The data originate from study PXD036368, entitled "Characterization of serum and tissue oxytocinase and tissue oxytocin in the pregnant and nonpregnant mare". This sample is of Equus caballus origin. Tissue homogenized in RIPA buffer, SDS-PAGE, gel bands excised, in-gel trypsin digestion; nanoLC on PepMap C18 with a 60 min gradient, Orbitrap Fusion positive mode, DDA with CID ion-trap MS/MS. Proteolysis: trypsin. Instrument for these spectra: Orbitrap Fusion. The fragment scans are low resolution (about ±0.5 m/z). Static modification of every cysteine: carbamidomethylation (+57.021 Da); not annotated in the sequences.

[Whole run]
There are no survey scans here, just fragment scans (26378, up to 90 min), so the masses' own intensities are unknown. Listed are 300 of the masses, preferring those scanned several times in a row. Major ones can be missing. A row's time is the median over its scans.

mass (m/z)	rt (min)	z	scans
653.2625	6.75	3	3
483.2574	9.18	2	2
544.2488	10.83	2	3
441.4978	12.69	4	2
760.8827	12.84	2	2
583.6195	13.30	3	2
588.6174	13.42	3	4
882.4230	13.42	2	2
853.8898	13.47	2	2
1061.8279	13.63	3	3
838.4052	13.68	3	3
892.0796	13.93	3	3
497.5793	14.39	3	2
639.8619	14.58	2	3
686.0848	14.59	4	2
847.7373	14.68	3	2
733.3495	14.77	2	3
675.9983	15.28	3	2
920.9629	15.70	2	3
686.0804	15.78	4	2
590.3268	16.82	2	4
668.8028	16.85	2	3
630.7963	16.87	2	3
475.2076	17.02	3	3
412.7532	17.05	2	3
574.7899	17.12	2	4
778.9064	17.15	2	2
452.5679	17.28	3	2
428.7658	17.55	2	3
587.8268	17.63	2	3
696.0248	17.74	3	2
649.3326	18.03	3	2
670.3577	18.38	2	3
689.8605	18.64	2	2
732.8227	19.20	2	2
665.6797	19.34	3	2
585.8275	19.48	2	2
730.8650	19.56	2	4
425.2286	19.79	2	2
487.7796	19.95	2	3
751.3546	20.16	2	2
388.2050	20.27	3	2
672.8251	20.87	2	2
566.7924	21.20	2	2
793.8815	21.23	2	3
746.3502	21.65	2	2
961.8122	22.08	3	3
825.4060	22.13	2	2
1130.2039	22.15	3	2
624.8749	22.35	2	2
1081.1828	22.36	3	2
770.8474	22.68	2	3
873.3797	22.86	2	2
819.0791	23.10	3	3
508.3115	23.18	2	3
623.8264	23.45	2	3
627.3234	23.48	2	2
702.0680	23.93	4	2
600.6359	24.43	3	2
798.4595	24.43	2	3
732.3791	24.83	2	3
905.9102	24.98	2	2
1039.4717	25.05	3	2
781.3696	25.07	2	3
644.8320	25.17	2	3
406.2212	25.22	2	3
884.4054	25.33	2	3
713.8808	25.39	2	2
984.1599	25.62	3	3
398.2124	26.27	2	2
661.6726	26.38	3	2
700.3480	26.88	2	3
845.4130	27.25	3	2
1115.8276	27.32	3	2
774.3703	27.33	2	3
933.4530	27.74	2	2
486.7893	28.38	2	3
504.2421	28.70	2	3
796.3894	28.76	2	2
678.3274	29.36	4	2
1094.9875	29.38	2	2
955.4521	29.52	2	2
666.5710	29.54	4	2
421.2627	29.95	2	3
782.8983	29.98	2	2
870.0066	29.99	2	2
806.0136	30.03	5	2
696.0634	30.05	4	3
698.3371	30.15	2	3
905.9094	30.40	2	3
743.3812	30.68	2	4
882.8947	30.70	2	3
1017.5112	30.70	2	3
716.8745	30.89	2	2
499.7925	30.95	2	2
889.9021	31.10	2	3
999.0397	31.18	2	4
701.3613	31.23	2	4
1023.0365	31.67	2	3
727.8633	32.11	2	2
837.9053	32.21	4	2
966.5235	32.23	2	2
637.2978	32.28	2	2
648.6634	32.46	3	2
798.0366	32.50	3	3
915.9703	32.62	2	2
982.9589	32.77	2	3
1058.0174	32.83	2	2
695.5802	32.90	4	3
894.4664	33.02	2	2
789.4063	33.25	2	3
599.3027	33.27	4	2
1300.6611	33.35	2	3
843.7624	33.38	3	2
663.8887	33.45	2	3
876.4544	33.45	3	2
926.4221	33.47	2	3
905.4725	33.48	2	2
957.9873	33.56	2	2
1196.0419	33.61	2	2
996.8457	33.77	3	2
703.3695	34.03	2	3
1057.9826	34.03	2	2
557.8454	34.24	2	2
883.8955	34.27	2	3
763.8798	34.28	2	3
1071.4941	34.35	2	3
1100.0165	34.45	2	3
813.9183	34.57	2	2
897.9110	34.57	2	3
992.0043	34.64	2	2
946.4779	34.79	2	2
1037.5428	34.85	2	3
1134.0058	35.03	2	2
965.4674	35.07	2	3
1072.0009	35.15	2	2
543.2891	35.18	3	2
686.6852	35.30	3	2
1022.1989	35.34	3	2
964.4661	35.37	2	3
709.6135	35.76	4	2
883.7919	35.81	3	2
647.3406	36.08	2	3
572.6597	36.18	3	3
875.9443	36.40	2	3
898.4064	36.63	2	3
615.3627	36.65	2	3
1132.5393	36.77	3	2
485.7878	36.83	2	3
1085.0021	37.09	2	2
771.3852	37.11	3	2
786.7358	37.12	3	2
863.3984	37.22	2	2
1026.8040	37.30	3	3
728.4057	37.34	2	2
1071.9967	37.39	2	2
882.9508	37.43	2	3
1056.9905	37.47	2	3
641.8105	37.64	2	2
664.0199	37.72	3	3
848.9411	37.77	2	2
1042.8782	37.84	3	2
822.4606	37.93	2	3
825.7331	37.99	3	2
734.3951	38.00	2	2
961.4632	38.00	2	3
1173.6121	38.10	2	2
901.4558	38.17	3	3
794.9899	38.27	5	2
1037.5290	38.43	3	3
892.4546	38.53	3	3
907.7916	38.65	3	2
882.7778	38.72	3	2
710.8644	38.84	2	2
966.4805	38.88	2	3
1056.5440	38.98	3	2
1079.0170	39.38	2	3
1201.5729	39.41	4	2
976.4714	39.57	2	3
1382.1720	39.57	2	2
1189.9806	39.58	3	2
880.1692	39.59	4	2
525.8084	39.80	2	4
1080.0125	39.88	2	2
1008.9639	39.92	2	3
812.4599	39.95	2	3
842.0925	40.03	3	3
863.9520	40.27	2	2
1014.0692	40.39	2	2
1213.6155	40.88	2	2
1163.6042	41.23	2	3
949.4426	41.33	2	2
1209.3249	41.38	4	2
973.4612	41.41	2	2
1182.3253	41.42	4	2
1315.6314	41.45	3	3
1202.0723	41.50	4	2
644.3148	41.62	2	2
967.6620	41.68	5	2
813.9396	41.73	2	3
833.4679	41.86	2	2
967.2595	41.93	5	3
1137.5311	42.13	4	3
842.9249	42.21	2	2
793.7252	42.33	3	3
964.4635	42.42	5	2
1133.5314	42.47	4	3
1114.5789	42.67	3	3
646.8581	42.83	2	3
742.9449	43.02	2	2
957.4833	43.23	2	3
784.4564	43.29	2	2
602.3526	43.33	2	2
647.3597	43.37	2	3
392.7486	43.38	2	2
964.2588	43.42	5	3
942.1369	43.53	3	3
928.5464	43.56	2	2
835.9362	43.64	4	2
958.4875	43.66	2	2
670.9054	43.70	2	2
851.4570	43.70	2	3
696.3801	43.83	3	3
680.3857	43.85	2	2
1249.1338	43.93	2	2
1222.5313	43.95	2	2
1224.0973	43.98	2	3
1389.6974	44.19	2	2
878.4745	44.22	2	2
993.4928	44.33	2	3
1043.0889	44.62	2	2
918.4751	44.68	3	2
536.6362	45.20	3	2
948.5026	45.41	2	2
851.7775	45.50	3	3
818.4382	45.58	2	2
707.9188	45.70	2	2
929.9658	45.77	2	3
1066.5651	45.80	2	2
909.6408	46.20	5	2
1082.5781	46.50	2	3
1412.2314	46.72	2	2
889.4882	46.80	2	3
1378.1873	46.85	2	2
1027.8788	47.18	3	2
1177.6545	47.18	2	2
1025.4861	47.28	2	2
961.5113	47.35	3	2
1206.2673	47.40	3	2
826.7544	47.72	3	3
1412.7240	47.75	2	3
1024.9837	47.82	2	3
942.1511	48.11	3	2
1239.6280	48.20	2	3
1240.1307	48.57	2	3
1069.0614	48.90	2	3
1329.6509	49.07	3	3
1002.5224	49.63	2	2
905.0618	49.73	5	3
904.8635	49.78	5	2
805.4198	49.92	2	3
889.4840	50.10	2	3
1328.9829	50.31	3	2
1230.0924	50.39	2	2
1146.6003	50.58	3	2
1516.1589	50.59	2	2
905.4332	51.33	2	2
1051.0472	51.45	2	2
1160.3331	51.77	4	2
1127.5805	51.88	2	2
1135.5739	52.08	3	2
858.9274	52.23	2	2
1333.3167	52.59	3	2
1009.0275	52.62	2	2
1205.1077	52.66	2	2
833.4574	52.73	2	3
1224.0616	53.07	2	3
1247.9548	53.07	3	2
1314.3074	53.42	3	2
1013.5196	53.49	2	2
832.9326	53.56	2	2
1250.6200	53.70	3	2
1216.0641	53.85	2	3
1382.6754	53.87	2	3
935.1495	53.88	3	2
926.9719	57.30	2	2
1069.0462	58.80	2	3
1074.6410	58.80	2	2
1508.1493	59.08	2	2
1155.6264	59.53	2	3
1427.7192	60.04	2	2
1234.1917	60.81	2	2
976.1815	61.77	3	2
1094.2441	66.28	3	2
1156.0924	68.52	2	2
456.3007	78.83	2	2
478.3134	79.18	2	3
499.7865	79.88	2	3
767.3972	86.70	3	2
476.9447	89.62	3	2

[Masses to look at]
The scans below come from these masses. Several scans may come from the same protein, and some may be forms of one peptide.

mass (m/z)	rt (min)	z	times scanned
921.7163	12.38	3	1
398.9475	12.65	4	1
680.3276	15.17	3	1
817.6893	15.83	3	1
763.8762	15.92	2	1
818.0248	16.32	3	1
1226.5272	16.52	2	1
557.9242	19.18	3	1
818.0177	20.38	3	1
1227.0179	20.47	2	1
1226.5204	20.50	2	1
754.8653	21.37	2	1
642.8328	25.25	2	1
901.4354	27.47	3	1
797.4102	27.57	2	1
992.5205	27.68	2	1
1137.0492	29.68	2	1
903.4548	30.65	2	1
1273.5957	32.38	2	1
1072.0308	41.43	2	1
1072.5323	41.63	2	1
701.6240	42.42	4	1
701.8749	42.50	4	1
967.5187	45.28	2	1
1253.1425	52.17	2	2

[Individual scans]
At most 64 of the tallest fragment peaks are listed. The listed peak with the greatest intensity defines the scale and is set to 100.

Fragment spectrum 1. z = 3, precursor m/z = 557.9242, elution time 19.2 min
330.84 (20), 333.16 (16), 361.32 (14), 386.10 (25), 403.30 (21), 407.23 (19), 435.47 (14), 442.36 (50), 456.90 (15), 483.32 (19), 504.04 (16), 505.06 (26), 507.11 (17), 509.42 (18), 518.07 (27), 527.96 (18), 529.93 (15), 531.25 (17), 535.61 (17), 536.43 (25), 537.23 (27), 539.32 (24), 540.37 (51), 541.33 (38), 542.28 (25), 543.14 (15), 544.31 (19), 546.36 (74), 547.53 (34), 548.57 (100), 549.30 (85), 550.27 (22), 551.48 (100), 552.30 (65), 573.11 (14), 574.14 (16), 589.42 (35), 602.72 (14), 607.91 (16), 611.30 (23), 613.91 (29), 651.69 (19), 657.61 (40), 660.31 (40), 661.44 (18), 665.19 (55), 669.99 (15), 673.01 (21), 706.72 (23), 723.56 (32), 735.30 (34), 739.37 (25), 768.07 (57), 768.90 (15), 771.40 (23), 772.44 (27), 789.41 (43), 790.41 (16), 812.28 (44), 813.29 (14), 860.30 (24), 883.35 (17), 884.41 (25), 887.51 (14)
Ranking:
1. HGYFCFAEAADQKK [secure]
Protein: Niban apoptosis regulator 1 (NIBAN1, A0A9L0THA7)
Ion assignments: 403.30 is y3, 518.07 is y4, 589.42 is y5, 660.31 is y6, 789.41 is y7, 860.30 is y8, 657.61 is y11 2+, 739.37 is y12 2+, 768.07 is y13 2+, 505.06 is b4, 665.19 is b5, 333.16 is b5 2+, 812.28 is b6, 883.35 is b7, 442.36 is b7 2+, 661.44 is y6 isotope, 790.41 is y7 isotope, 813.29 is b6 isotope

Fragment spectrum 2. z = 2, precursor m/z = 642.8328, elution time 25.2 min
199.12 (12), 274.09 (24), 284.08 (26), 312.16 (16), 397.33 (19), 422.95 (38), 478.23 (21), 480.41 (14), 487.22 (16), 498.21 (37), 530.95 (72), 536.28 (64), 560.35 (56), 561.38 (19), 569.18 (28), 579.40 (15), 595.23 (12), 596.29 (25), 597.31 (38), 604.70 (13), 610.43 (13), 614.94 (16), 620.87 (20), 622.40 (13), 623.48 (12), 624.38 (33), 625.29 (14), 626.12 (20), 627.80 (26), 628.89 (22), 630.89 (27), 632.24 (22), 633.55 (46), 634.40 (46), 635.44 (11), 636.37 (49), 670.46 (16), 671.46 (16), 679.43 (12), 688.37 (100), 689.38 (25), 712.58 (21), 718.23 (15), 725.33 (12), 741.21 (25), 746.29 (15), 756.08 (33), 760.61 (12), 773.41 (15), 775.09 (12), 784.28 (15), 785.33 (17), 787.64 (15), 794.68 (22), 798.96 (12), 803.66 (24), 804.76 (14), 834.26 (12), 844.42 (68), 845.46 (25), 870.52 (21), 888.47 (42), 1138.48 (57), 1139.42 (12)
Ranking:
1. [Gln->pyro-Glu]-QISEGVQYIHK [secure]
Protein: Myosin light chain kinase, smooth muscle (MYLK, A0A3Q2H2B2)
Ion assignments: 397.33 is y3, 560.35 is y4, 688.37 is y5, 844.42 is y7, 422.95 is y7 2+, 487.22 is y8 2+, 530.95 is y9 2+, 312.16 is b3, 498.21 is b5, 597.31 is b6, 725.33 is b7, 888.47 is b8, 1138.48 is b10, 284.08 is y2 or a3, 633.55 is p-H2O 2+, 561.38 is y4 isotope, 689.38 is y5 isotope, 845.46 is y7 isotope, 1139.42 is b10 isotope

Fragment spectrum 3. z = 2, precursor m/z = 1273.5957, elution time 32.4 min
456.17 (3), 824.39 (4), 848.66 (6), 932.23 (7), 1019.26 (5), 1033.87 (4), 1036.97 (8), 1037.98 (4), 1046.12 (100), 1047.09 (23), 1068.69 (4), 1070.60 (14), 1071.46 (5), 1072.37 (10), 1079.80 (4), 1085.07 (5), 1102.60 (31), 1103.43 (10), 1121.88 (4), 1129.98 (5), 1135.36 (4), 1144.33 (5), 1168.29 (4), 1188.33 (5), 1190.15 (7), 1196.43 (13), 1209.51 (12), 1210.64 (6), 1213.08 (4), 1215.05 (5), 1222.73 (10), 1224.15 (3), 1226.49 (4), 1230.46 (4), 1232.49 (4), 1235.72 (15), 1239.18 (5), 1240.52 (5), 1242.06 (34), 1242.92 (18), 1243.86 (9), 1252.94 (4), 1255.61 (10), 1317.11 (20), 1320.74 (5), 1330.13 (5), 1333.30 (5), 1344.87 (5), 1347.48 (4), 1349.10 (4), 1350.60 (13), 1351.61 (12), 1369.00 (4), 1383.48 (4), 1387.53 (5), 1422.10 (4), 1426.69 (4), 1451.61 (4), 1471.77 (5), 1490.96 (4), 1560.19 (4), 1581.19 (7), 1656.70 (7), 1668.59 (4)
Ranking:
1. ASAILPGGPDSETPSNEVFQESGEK [probable]
Protein: Niban apoptosis regulator 1 (NIBAN1, A0A9L0THA7)
Ion assignments: 824.39 is y7, 1350.60 is y12, 1451.61 is y13, 1046.12 is y20 2+, 1102.60 is y21 2+, 456.17 is b5, 1196.43 is b13, 1235.72 is y11-H2O, 1351.61 is y12 isotope

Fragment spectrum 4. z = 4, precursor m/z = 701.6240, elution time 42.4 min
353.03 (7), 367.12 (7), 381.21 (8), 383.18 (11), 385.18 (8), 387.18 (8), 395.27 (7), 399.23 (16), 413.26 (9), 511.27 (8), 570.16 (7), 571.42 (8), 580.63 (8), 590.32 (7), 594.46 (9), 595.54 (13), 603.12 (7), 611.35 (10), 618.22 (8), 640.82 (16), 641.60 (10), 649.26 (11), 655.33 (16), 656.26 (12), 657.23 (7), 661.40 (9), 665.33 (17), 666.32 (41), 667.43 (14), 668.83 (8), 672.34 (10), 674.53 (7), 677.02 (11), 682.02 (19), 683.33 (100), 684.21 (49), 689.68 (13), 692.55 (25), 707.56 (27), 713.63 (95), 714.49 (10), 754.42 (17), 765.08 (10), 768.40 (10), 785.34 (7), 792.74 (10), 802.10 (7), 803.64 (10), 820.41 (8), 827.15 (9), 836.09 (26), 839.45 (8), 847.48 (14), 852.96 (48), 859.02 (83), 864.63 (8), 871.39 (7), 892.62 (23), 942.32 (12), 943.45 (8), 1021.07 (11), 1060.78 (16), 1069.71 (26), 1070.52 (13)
Ranking:
1. TKPPLEPGTVLYEAELSQFAEDIKK [probable]
Protein: Niban apoptosis regulator 1 (NIBAN1, A0A9L0THA7)
Ion assignments: 754.42 is y13 2+, 836.09 is y14 2+, 892.62 is y15 2+, 595.54 is y15 3+, 942.32 is y16 2+, 1021.07 is y18 2+, 1069.71 is y19 2+, 859.02 is y23 3+, 666.32 is b6, 820.41 is b8, 649.26 is b12 2+ or b6-NH3, 713.63 is b13 2+ or y19 3+, 667.43 is b6 isotope

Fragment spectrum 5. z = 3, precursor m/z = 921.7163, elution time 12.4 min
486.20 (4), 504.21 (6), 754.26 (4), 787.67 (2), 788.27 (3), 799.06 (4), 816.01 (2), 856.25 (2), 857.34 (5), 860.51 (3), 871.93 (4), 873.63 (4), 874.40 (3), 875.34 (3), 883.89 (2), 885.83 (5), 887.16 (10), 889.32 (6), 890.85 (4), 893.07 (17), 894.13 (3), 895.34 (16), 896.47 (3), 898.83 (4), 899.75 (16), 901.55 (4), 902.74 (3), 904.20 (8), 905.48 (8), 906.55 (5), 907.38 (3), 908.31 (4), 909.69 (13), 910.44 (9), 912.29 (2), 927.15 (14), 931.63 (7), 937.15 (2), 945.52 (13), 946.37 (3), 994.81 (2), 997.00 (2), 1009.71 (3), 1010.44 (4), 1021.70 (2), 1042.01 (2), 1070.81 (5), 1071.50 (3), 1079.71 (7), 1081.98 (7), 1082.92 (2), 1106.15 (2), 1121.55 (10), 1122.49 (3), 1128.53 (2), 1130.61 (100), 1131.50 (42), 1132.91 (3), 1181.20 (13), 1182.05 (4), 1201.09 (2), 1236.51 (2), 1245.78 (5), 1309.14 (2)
Ranking:
1. SGEETPGSEAPGDKAAEEQGDDQDSEK [secure]
Protein: Heterogeneous nuclear ribonucleoprotein U-like protein 2 (HNRNPUL2, A0A9L0SV08)
Ion assignments: 909.69 is y17 2+, 1081.98 is y21 2+, 1130.61 is y22 2+, 1181.20 is y23 2+, 1245.78 is y24 2+, 504.21 is b5, 871.93 is b18 2+, 1201.09 is b24 2+, 1309.14 is b26 2+, 1121.55 is y22-H2O 2+, 486.20 is b5-H2O, 927.15 is b19-H2O 2+, 887.16 is y26-H2O 3+ or y26-NH3 3+, 893.07 is y26 3+ or y8, 945.52 is y18 2+ or b10

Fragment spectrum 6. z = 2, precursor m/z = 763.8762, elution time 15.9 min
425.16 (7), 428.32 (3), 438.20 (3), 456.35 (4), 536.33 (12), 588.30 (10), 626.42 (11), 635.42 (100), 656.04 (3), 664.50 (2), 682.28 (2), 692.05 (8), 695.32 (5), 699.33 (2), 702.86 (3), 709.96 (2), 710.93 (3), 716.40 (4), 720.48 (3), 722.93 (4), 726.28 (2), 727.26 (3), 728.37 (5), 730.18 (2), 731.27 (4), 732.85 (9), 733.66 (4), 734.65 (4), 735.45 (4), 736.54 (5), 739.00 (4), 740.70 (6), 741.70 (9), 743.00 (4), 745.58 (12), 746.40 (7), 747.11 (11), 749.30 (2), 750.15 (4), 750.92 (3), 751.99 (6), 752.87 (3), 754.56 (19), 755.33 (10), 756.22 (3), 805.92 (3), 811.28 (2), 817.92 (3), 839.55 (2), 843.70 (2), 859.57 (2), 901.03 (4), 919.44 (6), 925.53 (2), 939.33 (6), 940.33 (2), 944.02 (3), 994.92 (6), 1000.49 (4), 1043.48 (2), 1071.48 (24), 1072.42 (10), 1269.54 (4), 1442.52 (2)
Ranking:
1. SGLPTPEEQPTSQR [secure]
Protein: Endoplasmic reticulum transmembrane helix translocase (ATP13A1, A0A9L0RVN2)
Ion assignments: 588.30 is y5, 716.40 is y6, 1071.48 is y9, 536.33 is y9 2+, 1269.54 is y11, 635.42 is y11 2+, 456.35 is b5, 682.28 is b7, 811.28 is b8, 939.33 is b9, 699.33 is y6-NH3, 626.42 is y11-H2O 2+, 438.20 is b5-H2O, 428.32 is a5, 940.33 is b9 isotope, 1072.42 is y9 isotope

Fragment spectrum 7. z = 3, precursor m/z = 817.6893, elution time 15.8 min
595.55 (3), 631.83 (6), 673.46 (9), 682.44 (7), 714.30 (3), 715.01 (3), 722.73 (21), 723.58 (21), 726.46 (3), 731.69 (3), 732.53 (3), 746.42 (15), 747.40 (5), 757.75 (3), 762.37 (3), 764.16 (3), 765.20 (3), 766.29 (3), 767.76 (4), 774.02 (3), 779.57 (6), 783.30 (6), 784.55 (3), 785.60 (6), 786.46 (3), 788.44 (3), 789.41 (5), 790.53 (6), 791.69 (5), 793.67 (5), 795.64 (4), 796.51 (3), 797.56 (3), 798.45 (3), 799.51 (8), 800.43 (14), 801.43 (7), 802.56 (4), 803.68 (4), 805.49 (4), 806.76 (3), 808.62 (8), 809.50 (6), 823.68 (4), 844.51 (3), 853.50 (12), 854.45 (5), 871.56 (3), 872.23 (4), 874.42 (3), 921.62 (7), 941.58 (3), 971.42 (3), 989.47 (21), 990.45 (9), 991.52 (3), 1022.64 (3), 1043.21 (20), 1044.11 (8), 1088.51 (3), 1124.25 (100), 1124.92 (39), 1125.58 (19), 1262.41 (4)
Ranking:
1. NGAGQAECSCQVTVDGAPTSENAK [probable]
Protein: Myosin light chain kinase, smooth muscle (MYLK, A0A3Q2H2B2)
Ion assignments: 746.42 is y7, 874.42 is y9, 989.47 is y10, 1088.51 is y11, 788.44 is b8, 1262.41 is b12, 853.50 is b17 2+, 800.43 is y8-NH3, 673.46 is b13-H2O 2+, 722.73 is b14-H2O 2+, 747.40 is y7 isotope, 801.43 is y8-NH3 isotope, 990.45 is y10 isotope

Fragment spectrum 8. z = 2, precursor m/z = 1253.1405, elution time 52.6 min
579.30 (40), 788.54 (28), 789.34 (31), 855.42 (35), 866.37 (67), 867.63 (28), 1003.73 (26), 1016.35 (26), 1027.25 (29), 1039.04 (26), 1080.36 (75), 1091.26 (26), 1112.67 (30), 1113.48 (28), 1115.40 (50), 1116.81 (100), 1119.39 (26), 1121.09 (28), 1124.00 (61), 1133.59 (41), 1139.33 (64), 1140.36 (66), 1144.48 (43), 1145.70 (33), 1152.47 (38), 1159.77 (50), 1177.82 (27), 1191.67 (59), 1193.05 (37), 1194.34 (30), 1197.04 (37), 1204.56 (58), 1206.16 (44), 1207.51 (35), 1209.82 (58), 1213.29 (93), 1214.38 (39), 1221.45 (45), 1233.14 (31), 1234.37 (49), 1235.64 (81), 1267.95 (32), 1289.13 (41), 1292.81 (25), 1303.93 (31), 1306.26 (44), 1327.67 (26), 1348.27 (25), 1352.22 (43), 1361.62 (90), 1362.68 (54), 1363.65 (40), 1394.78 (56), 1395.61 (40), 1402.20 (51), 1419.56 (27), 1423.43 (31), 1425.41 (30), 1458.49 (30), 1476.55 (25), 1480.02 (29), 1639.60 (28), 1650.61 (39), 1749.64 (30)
Ranking:
1. LLLQCQVSSDPLATITWM[Oxidation]LN[Deamidated]GK [favoured]
Protein: Myosin light chain kinase, smooth muscle (MYLK, A0A3Q2H2B2), if the peptide is right
Ion assignments: 579.30 is y5, 866.37 is y7, 1080.36 is y9, 1361.62 is y12, 1476.55 is y13, 1650.61 is y15, 1749.64 is y16, 855.42 is b7, 1144.48 is b10, 1639.60 is b15, 1362.68 is y12 isotope

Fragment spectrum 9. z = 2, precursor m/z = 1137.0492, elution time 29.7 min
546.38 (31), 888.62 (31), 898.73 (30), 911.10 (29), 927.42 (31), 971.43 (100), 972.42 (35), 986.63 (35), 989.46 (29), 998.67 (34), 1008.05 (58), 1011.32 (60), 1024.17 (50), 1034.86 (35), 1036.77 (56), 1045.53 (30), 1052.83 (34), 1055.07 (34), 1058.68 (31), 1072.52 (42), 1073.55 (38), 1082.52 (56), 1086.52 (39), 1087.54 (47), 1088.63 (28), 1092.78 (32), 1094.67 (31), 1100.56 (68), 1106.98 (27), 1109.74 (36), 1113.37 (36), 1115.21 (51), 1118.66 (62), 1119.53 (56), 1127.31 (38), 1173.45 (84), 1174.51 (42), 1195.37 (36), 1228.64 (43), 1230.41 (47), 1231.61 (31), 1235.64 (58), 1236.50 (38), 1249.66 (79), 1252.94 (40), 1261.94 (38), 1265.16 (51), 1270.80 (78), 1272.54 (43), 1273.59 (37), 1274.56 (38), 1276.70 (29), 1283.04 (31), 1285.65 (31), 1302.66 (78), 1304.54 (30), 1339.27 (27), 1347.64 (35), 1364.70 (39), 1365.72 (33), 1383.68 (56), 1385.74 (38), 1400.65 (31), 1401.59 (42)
Ranking:
1. TVTVNTEQKVSDFYDIEER [probable]
Protein: Myosin light chain kinase, smooth muscle (MYLK, A0A3Q2H2B2)
Ion assignments: 546.38 is y4, 971.43 is y7, 1173.45 is y9, 1272.54 is y10, 1400.65 is y11, 986.63 is y16 2+, 1100.56 is b10, 1302.66 is b12, 1086.52 is y8 or y18 2+, 972.42 is y7 isotope, 1174.51 is y9 isotope, 1273.59 is y10 isotope

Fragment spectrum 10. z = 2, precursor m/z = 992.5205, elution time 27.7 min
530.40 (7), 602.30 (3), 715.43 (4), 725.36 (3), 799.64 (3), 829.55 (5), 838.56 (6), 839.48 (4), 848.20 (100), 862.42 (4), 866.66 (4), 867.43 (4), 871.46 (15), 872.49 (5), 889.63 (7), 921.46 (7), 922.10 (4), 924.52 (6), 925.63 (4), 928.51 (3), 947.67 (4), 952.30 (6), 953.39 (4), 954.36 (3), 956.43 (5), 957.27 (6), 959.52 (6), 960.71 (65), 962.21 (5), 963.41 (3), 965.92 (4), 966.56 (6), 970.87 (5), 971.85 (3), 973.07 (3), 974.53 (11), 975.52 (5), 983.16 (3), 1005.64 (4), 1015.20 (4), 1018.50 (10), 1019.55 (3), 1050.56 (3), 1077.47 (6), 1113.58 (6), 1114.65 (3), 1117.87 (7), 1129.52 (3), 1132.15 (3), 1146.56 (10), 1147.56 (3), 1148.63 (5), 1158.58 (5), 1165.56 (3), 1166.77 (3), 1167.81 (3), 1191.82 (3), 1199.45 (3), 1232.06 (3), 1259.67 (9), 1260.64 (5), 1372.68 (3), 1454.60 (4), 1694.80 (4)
Ranking:
1. AAM[Oxidation]PPQIIQFPEDQKVR [secure]
Protein: Myosin light chain kinase, smooth muscle (MYLK, A0A3Q2H2B2)
Ion assignments: 530.40 is y4, 871.46 is y7, 1018.50 is y8, 1146.56 is y9, 1259.67 is y10, 1372.68 is y11, 848.20 is y14 2+, 921.46 is y15 2+, 725.36 is b7, 838.56 is b8, 966.56 is b9, 1113.58 is b10, 1454.60 is b13, 1129.52 is y9-NH3, 872.49 is y7 isotope, 1019.55 is y8 isotope, 1114.65 is b10 isotope, 1147.56 is y9 isotope, 1260.64 is y10 isotope

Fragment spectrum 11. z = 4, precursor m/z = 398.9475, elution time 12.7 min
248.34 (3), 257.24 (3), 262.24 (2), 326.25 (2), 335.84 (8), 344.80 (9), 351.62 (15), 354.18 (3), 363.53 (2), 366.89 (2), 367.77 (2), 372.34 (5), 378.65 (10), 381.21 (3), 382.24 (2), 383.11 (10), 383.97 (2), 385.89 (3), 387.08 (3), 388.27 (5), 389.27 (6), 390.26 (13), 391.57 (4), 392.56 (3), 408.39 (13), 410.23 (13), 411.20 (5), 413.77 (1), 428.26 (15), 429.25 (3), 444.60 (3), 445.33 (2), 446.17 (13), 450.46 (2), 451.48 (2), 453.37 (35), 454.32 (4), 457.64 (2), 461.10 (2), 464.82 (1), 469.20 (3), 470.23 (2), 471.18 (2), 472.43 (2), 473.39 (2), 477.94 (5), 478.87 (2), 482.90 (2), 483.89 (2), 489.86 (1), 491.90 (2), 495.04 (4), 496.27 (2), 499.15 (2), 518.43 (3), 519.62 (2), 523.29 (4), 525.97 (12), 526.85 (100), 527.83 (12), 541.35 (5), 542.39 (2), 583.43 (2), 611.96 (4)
Ranking:
1. QEIGIM[Oxidation]NCLHHPK [secure]
Protein: Myosin light chain kinase, smooth muscle (MYLK, A0A3Q2H2B2)
Ion assignments: 381.21 is y3, 453.37 is y7 2+, 526.85 is y8 2+, 351.62 is y8 3+, 408.39 is y10 3+, 446.17 is y11 3+, 428.26 is b4, 541.35 is b5, 344.80 is b6 2+, 410.23 is b4-H2O, 429.25 is b4 isotope, 542.39 is b5 isotope

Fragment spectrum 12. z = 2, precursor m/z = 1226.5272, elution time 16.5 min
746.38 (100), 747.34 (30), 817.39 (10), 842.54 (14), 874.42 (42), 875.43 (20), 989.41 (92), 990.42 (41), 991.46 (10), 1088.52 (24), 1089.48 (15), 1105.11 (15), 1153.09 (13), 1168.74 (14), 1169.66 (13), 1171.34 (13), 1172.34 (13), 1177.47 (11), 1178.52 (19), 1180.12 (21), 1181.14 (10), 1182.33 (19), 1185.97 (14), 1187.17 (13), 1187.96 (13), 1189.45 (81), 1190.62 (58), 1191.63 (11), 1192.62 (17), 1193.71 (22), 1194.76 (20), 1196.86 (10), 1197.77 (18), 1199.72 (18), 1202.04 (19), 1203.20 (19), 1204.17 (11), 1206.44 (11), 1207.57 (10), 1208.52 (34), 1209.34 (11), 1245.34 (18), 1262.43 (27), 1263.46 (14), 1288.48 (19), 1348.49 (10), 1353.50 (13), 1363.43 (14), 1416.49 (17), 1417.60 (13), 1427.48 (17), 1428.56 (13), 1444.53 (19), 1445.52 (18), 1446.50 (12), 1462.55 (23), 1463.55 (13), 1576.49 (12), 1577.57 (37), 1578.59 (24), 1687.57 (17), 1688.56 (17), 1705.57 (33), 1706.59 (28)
Ranking:
1. NGAGQAECSCQVTVDGAPTSENAK with an M+1 precursor [probable]
Protein: Myosin light chain kinase, smooth muscle (MYLK, A0A3Q2H2B2)
Ion assignments: 746.38 is y7, 817.39 is y8, 874.42 is y9, 989.41 is y10, 1088.52 is y11, 1189.45 is y12, 1288.48 is y13, 1416.49 is y14, 1576.49 is y15, 1105.11 is y21 2+, 1262.43 is b12, 1363.43 is b13, 1462.55 is b14, 1577.57 is b15, 1705.57 is b17, 1245.34 is b12-NH3, 1444.53 is b14-H2O, 1687.57 is b17-H2O, 747.34 is y7 isotope, 990.42 is y10 isotope, 1089.48 is y11 isotope, 1190.62 is y12 isotope, 1263.46 is b12 isotope, 1417.60 is y14 isotope, 1463.55 is b14 isotope, 1578.59 is b15 isotope, 1688.56 is b17-H2O isotope, 1706.59 is b17 isotope

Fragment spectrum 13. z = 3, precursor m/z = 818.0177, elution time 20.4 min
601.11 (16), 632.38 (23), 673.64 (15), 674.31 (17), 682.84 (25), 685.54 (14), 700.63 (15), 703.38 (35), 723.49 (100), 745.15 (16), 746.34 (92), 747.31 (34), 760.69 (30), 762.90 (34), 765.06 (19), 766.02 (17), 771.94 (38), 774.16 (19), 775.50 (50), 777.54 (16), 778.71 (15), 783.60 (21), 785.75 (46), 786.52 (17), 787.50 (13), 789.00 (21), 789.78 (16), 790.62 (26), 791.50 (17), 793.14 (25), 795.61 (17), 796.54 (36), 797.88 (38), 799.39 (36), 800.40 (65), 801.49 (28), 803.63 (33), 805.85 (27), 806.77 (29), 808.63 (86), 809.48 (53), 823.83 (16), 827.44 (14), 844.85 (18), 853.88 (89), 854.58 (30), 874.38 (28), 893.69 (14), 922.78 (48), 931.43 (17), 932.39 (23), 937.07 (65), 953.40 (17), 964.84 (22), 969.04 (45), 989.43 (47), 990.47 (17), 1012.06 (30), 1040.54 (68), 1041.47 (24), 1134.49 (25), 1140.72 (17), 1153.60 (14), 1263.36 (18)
Compared with scan 7, the neutral mass is about 0.99 Da heavier. Shared peaks include that scan's b17 2+, y7, y9 and y10.
Ranking:
1. N[Deamidated]GAGQAECSCQVTVDGAPTSENAK [favoured]
2. NGAGQ[Deamidated]AECSCQVTVDGAPTSENAK [outside chance]
3. NGAGQAECSCQ[Deamidated]VTVDGAPTSENAK [outside chance]
Localization is not certain.
Protein: Myosin light chain kinase, smooth muscle (MYLK, A0A3Q2H2B2), if the peptide is right
Ion assignments for the leading candidate: 746.34 is y7, 874.38 is y9, 989.43 is y10, 789.00 is y15 2+, 1140.72 is y22 2+, 1263.36 is b12, 682.84 is b13 2+, 853.88 is b17 2+, 1153.60 is b23 2+, 723.49 is b14-H2O 2+, 632.38 is b12 2+ or y6-NH3, 747.31 is y7 isotope, 990.47 is y10 isotope

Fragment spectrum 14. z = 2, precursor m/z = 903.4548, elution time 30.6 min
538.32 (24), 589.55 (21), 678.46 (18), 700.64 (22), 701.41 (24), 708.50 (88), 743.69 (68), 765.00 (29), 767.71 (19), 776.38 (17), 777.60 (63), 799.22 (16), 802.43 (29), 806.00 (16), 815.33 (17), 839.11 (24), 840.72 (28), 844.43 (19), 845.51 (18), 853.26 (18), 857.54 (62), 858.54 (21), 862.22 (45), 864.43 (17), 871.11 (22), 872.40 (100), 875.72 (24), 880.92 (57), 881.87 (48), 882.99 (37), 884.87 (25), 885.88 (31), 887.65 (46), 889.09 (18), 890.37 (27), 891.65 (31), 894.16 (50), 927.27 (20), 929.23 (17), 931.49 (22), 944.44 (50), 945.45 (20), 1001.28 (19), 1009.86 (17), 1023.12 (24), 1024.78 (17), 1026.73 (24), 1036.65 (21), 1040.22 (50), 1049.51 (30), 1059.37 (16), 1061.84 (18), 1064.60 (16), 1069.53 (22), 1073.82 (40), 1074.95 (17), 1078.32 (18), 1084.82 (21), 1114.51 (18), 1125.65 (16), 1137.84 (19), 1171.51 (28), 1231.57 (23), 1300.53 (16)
Ranking:
1. FSVTAEGGLSPEQVTGAR [probable]
Protein: Calcium-transporting ATPase (ATP2A3, A0A3Q2GWH4)
Ion assignments: 857.54 is y8, 944.44 is y9, 1114.51 is y11, 1171.51 is y12, 1300.53 is y13, 862.22 is b9, 844.43 is b9-H2O, 931.49 is b10-H2O, 894.16 is p-H2O 2+, 858.54 is y8 isotope, 945.45 is y9 isotope

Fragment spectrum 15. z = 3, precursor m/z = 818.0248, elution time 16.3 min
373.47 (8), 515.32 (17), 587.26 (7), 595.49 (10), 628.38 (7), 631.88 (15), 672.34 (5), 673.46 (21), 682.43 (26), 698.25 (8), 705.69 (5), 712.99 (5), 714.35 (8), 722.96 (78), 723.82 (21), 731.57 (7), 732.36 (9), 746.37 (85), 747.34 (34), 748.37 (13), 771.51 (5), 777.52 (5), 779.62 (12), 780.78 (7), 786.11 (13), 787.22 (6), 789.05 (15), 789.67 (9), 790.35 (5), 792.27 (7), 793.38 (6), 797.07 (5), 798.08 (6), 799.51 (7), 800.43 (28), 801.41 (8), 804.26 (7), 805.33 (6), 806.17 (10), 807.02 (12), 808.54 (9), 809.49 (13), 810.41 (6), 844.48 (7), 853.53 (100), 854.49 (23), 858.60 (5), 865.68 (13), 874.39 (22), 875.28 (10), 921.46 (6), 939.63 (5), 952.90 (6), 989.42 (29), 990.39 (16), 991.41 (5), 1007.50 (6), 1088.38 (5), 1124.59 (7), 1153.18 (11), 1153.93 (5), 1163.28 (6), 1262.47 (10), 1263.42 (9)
Ranking:
1. NGAGQAECSCQVTVDGAPTSENAK with an M+1 precursor [probable]
Protein: Myosin light chain kinase, smooth muscle (MYLK, A0A3Q2H2B2)
Ion assignments: 746.37 is y7, 874.39 is y9, 989.42 is y10, 1088.38 is y11, 595.49 is y12 2+, 789.05 is y15 2+, 628.38 is b7, 1163.28 is b11, 1262.47 is b12, 631.88 is b12 2+, 682.43 is b13 2+, 789.67 is b15 2+, 853.53 is b17 2+, 1153.18 is b23 2+, 800.43 is y8-NH3, 673.46 is b13-H2O 2+, 722.96 is b14-H2O 2+, 844.48 is b17-H2O 2+, 747.34 is y7 isotope, 801.41 is y8-NH3 isotope, 990.39 is y10 isotope, 1263.42 is b12 isotope

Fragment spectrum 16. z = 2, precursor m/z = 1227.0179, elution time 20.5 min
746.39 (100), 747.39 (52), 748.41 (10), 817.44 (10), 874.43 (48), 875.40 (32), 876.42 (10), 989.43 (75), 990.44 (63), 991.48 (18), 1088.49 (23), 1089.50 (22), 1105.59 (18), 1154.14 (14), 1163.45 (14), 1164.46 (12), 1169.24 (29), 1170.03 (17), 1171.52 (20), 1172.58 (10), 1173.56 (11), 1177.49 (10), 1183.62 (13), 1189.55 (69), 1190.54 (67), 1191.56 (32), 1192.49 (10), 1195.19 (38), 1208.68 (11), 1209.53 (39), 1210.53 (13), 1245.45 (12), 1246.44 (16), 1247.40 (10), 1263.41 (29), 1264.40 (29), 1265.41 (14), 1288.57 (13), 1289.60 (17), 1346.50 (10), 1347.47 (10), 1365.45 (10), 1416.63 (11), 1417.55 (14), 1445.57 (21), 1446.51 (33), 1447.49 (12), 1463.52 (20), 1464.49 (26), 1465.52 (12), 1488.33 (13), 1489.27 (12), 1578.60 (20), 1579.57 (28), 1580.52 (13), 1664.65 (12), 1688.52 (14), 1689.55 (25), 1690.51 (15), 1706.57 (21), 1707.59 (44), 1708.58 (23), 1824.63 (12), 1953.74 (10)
Ranking:
1. NGAGQAECSCQ[Deamidated]VTVDGAPTSENAK with an M+1 precursor [probable]
Protein: Myosin light chain kinase, smooth muscle (MYLK, A0A3Q2H2B2)
Ion assignments: 746.39 is y7, 817.44 is y8, 874.43 is y9, 989.43 is y10, 1088.49 is y11, 1189.55 is y12, 1288.57 is y13, 1417.55 is y14, 1664.65 is y16, 1824.63 is y17, 1953.74 is y18, 1105.59 is y21 2+, 1263.41 is b12, 1463.52 is b14, 1578.60 is b15, 1706.57 is b17, 1171.52 is y12-H2O, 1245.45 is b12-H2O, 1246.44 is b12-NH3, 1346.50 is b13-H2O, 1445.57 is b14-H2O, 1446.51 is b14-NH3, 1689.55 is b17-NH3, 747.39 is y7 isotope, 1172.58 is y12-H2O isotope, 1247.40 is b12-NH3 isotope, 1447.49 is b14-NH3 isotope, 1690.51 is b17-NH3 isotope

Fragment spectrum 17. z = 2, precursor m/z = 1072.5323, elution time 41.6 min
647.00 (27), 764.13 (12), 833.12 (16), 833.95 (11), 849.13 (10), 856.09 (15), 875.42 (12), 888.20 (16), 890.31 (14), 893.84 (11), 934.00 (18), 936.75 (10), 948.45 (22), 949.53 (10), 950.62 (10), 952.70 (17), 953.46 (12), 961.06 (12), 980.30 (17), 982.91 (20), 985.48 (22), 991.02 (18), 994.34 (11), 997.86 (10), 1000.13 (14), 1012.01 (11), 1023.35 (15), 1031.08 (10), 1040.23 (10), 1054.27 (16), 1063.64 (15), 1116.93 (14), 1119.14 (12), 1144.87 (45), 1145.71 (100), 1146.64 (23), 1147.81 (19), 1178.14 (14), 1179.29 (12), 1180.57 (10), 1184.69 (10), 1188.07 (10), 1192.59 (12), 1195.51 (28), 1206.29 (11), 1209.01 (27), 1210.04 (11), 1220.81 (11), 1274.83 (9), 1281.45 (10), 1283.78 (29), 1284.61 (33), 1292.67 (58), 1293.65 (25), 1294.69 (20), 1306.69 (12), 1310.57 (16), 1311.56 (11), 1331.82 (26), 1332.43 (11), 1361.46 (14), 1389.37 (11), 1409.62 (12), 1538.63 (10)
Ranking:
1. SLFEKEVDELSQNFQTTK with an M+1 precursor [probable]
Protein: Niban apoptosis regulator 1 (NIBAN1, A0A9L0THA7)
Ion assignments: 1195.51 is y10, 1310.57 is y11, 1409.62 is y12, 1538.63 is y13, 948.45 is b8, 949.53 is b8 isotope, 1311.56 is y11 isotope

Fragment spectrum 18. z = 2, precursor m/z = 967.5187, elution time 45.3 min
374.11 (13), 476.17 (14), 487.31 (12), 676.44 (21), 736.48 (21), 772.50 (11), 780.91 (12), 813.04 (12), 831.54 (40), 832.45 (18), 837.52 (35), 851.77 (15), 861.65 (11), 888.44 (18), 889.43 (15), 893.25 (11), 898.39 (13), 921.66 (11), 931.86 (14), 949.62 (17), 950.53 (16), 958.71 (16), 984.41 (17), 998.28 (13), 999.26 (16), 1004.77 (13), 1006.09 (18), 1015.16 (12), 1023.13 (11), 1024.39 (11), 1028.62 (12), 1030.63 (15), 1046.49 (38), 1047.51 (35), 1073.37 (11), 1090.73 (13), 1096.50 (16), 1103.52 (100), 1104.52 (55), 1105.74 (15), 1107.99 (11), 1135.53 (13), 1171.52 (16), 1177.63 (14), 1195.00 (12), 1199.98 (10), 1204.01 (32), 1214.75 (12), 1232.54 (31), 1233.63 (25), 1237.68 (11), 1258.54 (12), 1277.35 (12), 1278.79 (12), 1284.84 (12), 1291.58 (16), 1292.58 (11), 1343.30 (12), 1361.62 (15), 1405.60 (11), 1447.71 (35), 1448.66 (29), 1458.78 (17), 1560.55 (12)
Ranking:
1. FIILSQEGPLCSLSIEK [secure]
Protein: Myosin light chain kinase, smooth muscle (MYLK, A0A3Q2H2B2)
Ion assignments: 476.17 is y4, 676.44 is y6, 949.62 is y8, 1046.49 is y9, 1103.52 is y10, 1232.54 is y11, 1447.71 is y13, 1560.55 is y14, 780.91 is y14 2+, 837.52 is y15 2+, 374.11 is b3, 487.31 is b4, 831.54 is b7, 888.44 is b8, 1258.54 is b11, 1458.78 is b13, 1028.62 is y9-H2O, 958.71 is p-H2O 2+, 832.45 is b7 isotope, 1104.52 is y10 isotope, 1233.63 is y11 isotope, 1448.66 is y13 isotope

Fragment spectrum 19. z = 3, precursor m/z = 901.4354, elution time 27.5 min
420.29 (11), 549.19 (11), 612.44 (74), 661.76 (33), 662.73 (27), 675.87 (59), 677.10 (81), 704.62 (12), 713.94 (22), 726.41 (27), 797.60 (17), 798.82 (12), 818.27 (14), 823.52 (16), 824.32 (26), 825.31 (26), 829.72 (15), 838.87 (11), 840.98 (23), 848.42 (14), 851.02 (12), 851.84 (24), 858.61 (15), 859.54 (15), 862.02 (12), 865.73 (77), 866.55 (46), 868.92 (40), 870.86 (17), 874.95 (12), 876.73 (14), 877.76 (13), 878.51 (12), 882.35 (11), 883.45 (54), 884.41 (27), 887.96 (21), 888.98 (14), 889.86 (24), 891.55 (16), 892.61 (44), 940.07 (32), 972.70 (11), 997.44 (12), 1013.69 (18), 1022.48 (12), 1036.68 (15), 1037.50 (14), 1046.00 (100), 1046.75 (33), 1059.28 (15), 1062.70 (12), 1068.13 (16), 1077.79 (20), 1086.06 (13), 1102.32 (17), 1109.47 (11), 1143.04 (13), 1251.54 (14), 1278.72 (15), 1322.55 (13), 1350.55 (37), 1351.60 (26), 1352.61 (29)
Against scan 3, this peptide measures about 156.11 Da heavier. The peaks in common include scan 3's y7, y12 and y20 2+. Moved by the same mass: scan 3's b5 to 612.44 (b6 here), b13 to 1352.61 (b14 here).
Ranking:
1. RASAILPGGPDSETPSNEVFQESGEK [probable]
Protein: Niban apoptosis regulator 1 (NIBAN1, A0A9L0THA7)
Ion assignments: 420.29 is y4, 549.19 is y5, 824.32 is y7, 1350.55 is y12, 675.87 is y12 2+, 726.41 is y13 2+, 997.44 is y19 2+, 1046.00 is y20 2+, 612.44 is b6, 823.52 is b9, 1251.54 is b13, 1352.61 is b14, 940.07 is b19 2+, 1013.69 is b20 2+, 1077.79 is b21 2+, 1278.72 is b25 2+, 677.10 is b14 2+ or y6, 1351.60 is y12 isotope

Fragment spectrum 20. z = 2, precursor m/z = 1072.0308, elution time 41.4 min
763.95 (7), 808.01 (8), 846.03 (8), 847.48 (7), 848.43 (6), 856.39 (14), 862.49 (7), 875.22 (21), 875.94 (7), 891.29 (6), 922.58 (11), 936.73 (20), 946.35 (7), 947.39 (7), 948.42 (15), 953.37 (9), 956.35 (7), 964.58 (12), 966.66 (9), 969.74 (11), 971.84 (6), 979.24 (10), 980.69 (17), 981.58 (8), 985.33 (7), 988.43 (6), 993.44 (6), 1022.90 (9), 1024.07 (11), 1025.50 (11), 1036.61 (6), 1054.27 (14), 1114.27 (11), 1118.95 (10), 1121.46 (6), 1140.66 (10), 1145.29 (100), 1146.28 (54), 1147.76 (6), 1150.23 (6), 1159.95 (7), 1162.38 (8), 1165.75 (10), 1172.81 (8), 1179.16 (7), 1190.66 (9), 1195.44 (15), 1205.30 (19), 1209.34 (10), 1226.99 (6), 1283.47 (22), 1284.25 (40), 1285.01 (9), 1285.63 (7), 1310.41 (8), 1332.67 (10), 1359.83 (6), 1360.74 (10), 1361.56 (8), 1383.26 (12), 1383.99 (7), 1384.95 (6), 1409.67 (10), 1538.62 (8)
Ranking:
1. SLFEKEVDELSQNFQTTK [probable]
Protein: Niban apoptosis regulator 1 (NIBAN1, A0A9L0THA7)
Ion assignments: 953.37 is y8, 1195.44 is y10, 1409.67 is y12, 1538.62 is y13, 948.42 is b8, 1190.66 is b10

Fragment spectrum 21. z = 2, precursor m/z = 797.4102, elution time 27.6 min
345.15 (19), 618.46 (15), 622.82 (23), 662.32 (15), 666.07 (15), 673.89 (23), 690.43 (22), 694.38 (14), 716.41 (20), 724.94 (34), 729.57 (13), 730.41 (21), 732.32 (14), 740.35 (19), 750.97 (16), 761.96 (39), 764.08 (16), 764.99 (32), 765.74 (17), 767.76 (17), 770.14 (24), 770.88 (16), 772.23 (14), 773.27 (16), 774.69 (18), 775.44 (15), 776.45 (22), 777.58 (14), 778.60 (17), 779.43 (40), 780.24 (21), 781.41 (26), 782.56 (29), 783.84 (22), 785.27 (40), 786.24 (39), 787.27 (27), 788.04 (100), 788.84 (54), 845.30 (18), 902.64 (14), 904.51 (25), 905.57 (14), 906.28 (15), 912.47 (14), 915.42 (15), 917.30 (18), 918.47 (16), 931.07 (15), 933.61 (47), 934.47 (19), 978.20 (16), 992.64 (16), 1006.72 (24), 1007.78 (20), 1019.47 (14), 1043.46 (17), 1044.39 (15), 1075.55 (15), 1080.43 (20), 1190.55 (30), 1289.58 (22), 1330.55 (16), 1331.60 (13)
Ranking:
1. RLGIFEETEDVTGK [uncertain]
Protein: Calcium-transporting ATPase (ATP2A3, A0A3Q2GWH4), if the peptide is right
Ion assignments: 716.41 is b6, 845.30 is b7, 1075.55 is b9, 1190.55 is b10, 1289.58 is b11, 732.32 is y7-NH3, 788.04 is p-H2O 2+

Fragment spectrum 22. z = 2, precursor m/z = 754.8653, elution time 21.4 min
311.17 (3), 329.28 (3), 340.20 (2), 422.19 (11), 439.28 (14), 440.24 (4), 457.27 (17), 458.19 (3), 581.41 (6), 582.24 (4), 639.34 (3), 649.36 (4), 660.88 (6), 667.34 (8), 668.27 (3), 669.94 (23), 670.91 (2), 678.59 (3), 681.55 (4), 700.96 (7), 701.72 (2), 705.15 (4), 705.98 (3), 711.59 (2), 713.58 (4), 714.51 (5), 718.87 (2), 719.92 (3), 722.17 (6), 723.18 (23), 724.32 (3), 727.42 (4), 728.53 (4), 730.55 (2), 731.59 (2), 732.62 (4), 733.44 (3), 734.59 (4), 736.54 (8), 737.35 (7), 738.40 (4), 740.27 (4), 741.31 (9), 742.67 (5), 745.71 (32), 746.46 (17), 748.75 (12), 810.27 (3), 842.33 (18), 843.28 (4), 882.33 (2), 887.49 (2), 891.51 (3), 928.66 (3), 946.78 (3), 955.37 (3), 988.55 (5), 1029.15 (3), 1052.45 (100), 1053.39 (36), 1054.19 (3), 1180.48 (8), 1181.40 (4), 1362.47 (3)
Ranking:
1. VAGTQPITCTWM[Oxidation]K [secure]
Protein: Myosin light chain kinase, smooth muscle (MYLK, A0A3Q2H2B2)
Ion assignments: 741.31 is y5, 842.33 is y6, 955.37 is y7, 1052.45 is y8, 1180.48 is y9, 669.94 is y11 2+, 329.28 is b4, 457.27 is b5, 667.34 is b7, 1362.47 is b12, 723.18 is y5-H2O, 311.17 is b4-H2O, 439.28 is b5-H2O, 649.36 is b7-H2O, 639.34 is a7, 745.71 is p-H2O 2+, 458.19 is b5 isotope, 668.27 is b7 isotope, 843.28 is y6 isotope, 1053.39 is y8 isotope, 1181.40 is y9 isotope

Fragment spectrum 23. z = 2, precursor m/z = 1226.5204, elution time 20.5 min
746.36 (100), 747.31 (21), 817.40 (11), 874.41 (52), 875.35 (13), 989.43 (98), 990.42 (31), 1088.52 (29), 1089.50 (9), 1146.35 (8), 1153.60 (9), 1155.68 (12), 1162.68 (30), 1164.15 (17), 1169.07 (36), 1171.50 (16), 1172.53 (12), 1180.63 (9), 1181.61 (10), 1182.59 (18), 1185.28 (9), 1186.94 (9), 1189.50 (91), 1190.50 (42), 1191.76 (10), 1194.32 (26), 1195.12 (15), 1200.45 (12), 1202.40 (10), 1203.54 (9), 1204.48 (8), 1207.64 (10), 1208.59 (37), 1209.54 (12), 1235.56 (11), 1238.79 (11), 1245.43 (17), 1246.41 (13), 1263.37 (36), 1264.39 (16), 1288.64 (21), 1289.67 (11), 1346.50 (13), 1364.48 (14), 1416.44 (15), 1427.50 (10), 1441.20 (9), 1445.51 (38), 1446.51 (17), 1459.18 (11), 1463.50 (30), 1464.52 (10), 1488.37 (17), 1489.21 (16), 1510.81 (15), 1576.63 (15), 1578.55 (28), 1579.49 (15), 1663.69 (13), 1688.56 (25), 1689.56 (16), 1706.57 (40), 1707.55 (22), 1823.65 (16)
Against scan 7, the neutral mass is about 0.98 Da heavier. Recurring here: that scan's y7, y9, y10 and y11.
Ranking:
1. N[Deamidated]GAGQAECSCQVTVDGAPTSENAK [probable]
Protein: Myosin light chain kinase, smooth muscle (MYLK, A0A3Q2H2B2)
Ion assignments: 746.36 is y7, 817.40 is y8, 874.41 is y9, 989.43 is y10, 1088.52 is y11, 1189.50 is y12, 1288.64 is y13, 1576.63 is y15, 1663.69 is y16, 1823.65 is y17, 1169.07 is y23 2+, 1263.37 is b12, 1364.48 is b13, 1463.50 is b14, 1578.55 is b15, 1706.57 is b17, 1171.50 is y12-H2O, 1146.35 is b11-H2O, 1245.43 is b12-H2O, 1346.50 is b13-H2O, 1445.51 is b14-H2O, 1688.56 is b17-H2O, 747.31 is y7 isotope, 875.35 is y9 isotope, 990.42 is y10 isotope, 1089.50 is y11 isotope, 1190.50 is y12 isotope, 1264.39 is b12 isotope, 1289.67 is y13 isotope, 1464.52 is b14 isotope, 1579.49 is b15 isotope, 1707.55 is b17 isotope

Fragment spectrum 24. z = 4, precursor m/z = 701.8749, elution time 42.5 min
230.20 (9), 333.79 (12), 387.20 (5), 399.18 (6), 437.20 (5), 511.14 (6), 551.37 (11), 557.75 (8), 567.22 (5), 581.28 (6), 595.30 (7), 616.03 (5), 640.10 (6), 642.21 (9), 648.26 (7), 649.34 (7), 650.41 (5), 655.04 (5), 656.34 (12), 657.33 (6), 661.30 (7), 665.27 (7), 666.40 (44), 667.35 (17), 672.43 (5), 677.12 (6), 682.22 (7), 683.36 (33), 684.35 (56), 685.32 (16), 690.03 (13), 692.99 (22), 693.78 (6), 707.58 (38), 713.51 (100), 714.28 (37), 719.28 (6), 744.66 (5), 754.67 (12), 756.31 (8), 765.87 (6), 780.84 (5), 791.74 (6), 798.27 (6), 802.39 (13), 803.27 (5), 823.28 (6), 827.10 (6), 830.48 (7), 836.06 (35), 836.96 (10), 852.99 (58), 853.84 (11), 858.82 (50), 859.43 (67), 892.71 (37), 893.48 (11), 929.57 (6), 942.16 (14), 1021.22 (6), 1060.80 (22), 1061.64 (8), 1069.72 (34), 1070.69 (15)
Ranking:
1. TKPPLEPGTVLYEAELSQFAEDIKK with an M+1 precursor [probable]
Protein: Niban apoptosis regulator 1 (NIBAN1, A0A9L0THA7)
Ion assignments: 690.03 is y12 2+, 754.67 is y13 2+, 836.06 is y14 2+, 557.75 is y14 3+, 892.71 is y15 2+, 942.16 is y16 2+, 1021.22 is y18 2+, 1069.72 is y19 2+, 858.82 is y23 3+, 230.20 is b2, 666.40 is b6, 333.79 is b6 2+, 1060.80 is y19-H2O 2+, 802.39 is b8-H2O, 713.51 is b13 2+ or y19 3+, 667.35 is b6 isotope, 803.27 is b8-H2O isotope

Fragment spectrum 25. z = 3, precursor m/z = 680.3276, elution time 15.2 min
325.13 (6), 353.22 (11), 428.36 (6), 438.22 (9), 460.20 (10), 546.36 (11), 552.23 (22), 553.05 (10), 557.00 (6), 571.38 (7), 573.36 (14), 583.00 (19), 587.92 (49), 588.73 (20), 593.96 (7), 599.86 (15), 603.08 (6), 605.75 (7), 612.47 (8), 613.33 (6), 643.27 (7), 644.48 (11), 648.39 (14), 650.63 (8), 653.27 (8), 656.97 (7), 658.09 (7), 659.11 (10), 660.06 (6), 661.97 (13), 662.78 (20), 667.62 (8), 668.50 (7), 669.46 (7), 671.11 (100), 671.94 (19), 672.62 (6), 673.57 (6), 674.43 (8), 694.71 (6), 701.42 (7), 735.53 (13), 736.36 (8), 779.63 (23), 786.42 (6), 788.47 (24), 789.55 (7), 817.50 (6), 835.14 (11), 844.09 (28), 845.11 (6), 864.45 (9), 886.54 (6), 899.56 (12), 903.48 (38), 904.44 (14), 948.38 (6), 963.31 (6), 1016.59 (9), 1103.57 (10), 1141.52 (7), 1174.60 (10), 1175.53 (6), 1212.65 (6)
Ranking:
1. [Gln->pyro-Glu]-QIQESEHIKVENSENGSK [secure]
Protein: Myosin light chain kinase, smooth muscle (MYLK, A0A3Q2H2B2)
Ion assignments: 735.53 is y7, 864.45 is y8, 963.31 is y9, 546.36 is y10 2+, 671.11 is y12 2+, 779.63 is y14 2+, 844.09 is y15 2+, 353.22 is b3, 948.38 is b8, 587.92 is b10 2+, 903.48 is b16 2+, 552.23 is b5-NH3, 325.13 is a3, 835.14 is y15-H2O 2+ or b7, 553.05 is b5-NH3 isotope, 736.36 is y7 isotope

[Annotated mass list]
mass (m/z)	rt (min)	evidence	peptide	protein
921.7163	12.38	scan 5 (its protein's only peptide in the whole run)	SGEETPGSEAPGDKAAEEQGDDQDSEK	HNRNPUL2 (rests on one peptide)
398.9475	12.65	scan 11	QEIGIM[Oxidation]NCLHHPK	MYLK
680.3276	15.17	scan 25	[Gln->pyro-Glu]-QIQESEHIKVENSENGSK	MYLK
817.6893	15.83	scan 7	NGAGQAECSCQVTVDGAPTSENAK	MYLK
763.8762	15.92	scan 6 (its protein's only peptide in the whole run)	SGLPTPEEQPTSQR	ATP13A1 (rests on one peptide)
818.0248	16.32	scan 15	NGAGQAECSCQVTVDGAPTSENAK with an M+1 precursor	MYLK
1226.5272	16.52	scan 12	NGAGQAECSCQVTVDGAPTSENAK with an M+1 precursor	MYLK
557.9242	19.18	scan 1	HGYFCFAEAADQKK	NIBAN1
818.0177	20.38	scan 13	N[Deamidated]GAGQAECSCQVTVDGAPTSENAK (uncertain)	MYLK, if the peptide is right
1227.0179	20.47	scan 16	NGAGQAECSCQ[Deamidated]VTVDGAPTSENAK with an M+1 precursor	MYLK
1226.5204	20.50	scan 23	N[Deamidated]GAGQAECSCQVTVDGAPTSENAK	MYLK
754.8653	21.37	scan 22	VAGTQPITCTWM[Oxidation]K	MYLK
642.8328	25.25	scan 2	[Gln->pyro-Glu]-QISEGVQYIHK	MYLK
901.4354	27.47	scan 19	RASAILPGGPDSETPSNEVFQESGEK	NIBAN1
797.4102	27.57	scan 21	RLGIFEETEDVTGK (uncertain)	ATP2A3, if the peptide is right
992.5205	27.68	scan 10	AAM[Oxidation]PPQIIQFPEDQKVR	MYLK
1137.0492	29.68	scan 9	TVTVNTEQKVSDFYDIEER	MYLK
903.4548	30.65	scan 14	FSVTAEGGLSPEQVTGAR	ATP2A3
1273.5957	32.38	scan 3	ASAILPGGPDSETPSNEVFQESGEK	NIBAN1
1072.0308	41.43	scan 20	SLFEKEVDELSQNFQTTK	NIBAN1
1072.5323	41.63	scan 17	SLFEKEVDELSQNFQTTK with an M+1 precursor	NIBAN1
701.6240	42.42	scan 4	TKPPLEPGTVLYEAELSQFAEDIKK	NIBAN1
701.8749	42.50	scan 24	TKPPLEPGTVLYEAELSQFAEDIKK with an M+1 precursor	NIBAN1
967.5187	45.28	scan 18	FIILSQEGPLCSLSIEK	MYLK
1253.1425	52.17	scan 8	LLLQCQVSSDPLATITWM[Oxidation]LN[Deamidated]GK (uncertain)	MYLK, if the peptide is right

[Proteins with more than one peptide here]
- Scans 1, 3, 4, 17, 19, 20 and 24: 5 peptides of Niban apoptosis regulator 1 (NIBAN1, A0A9L0THA7). These scans cover residues 61-85, 173-186, 367-384 and 600-625 of its 937 residues.
- Scans 2, 7, 9, 10, 11, 12, 15, 16, 18, 22, 23 and 25: 8 peptides of Myosin light chain kinase, smooth muscle (MYLK, A0A3Q2H2B2). These scans cover residues 1293-1309, 1324-1347, 1384-1400, 1411-1423, 1427-1444, 1601-1619, 1658-1670 and 1718-1728 of its 2069 residues. Scans 8 and 13 may belong here too.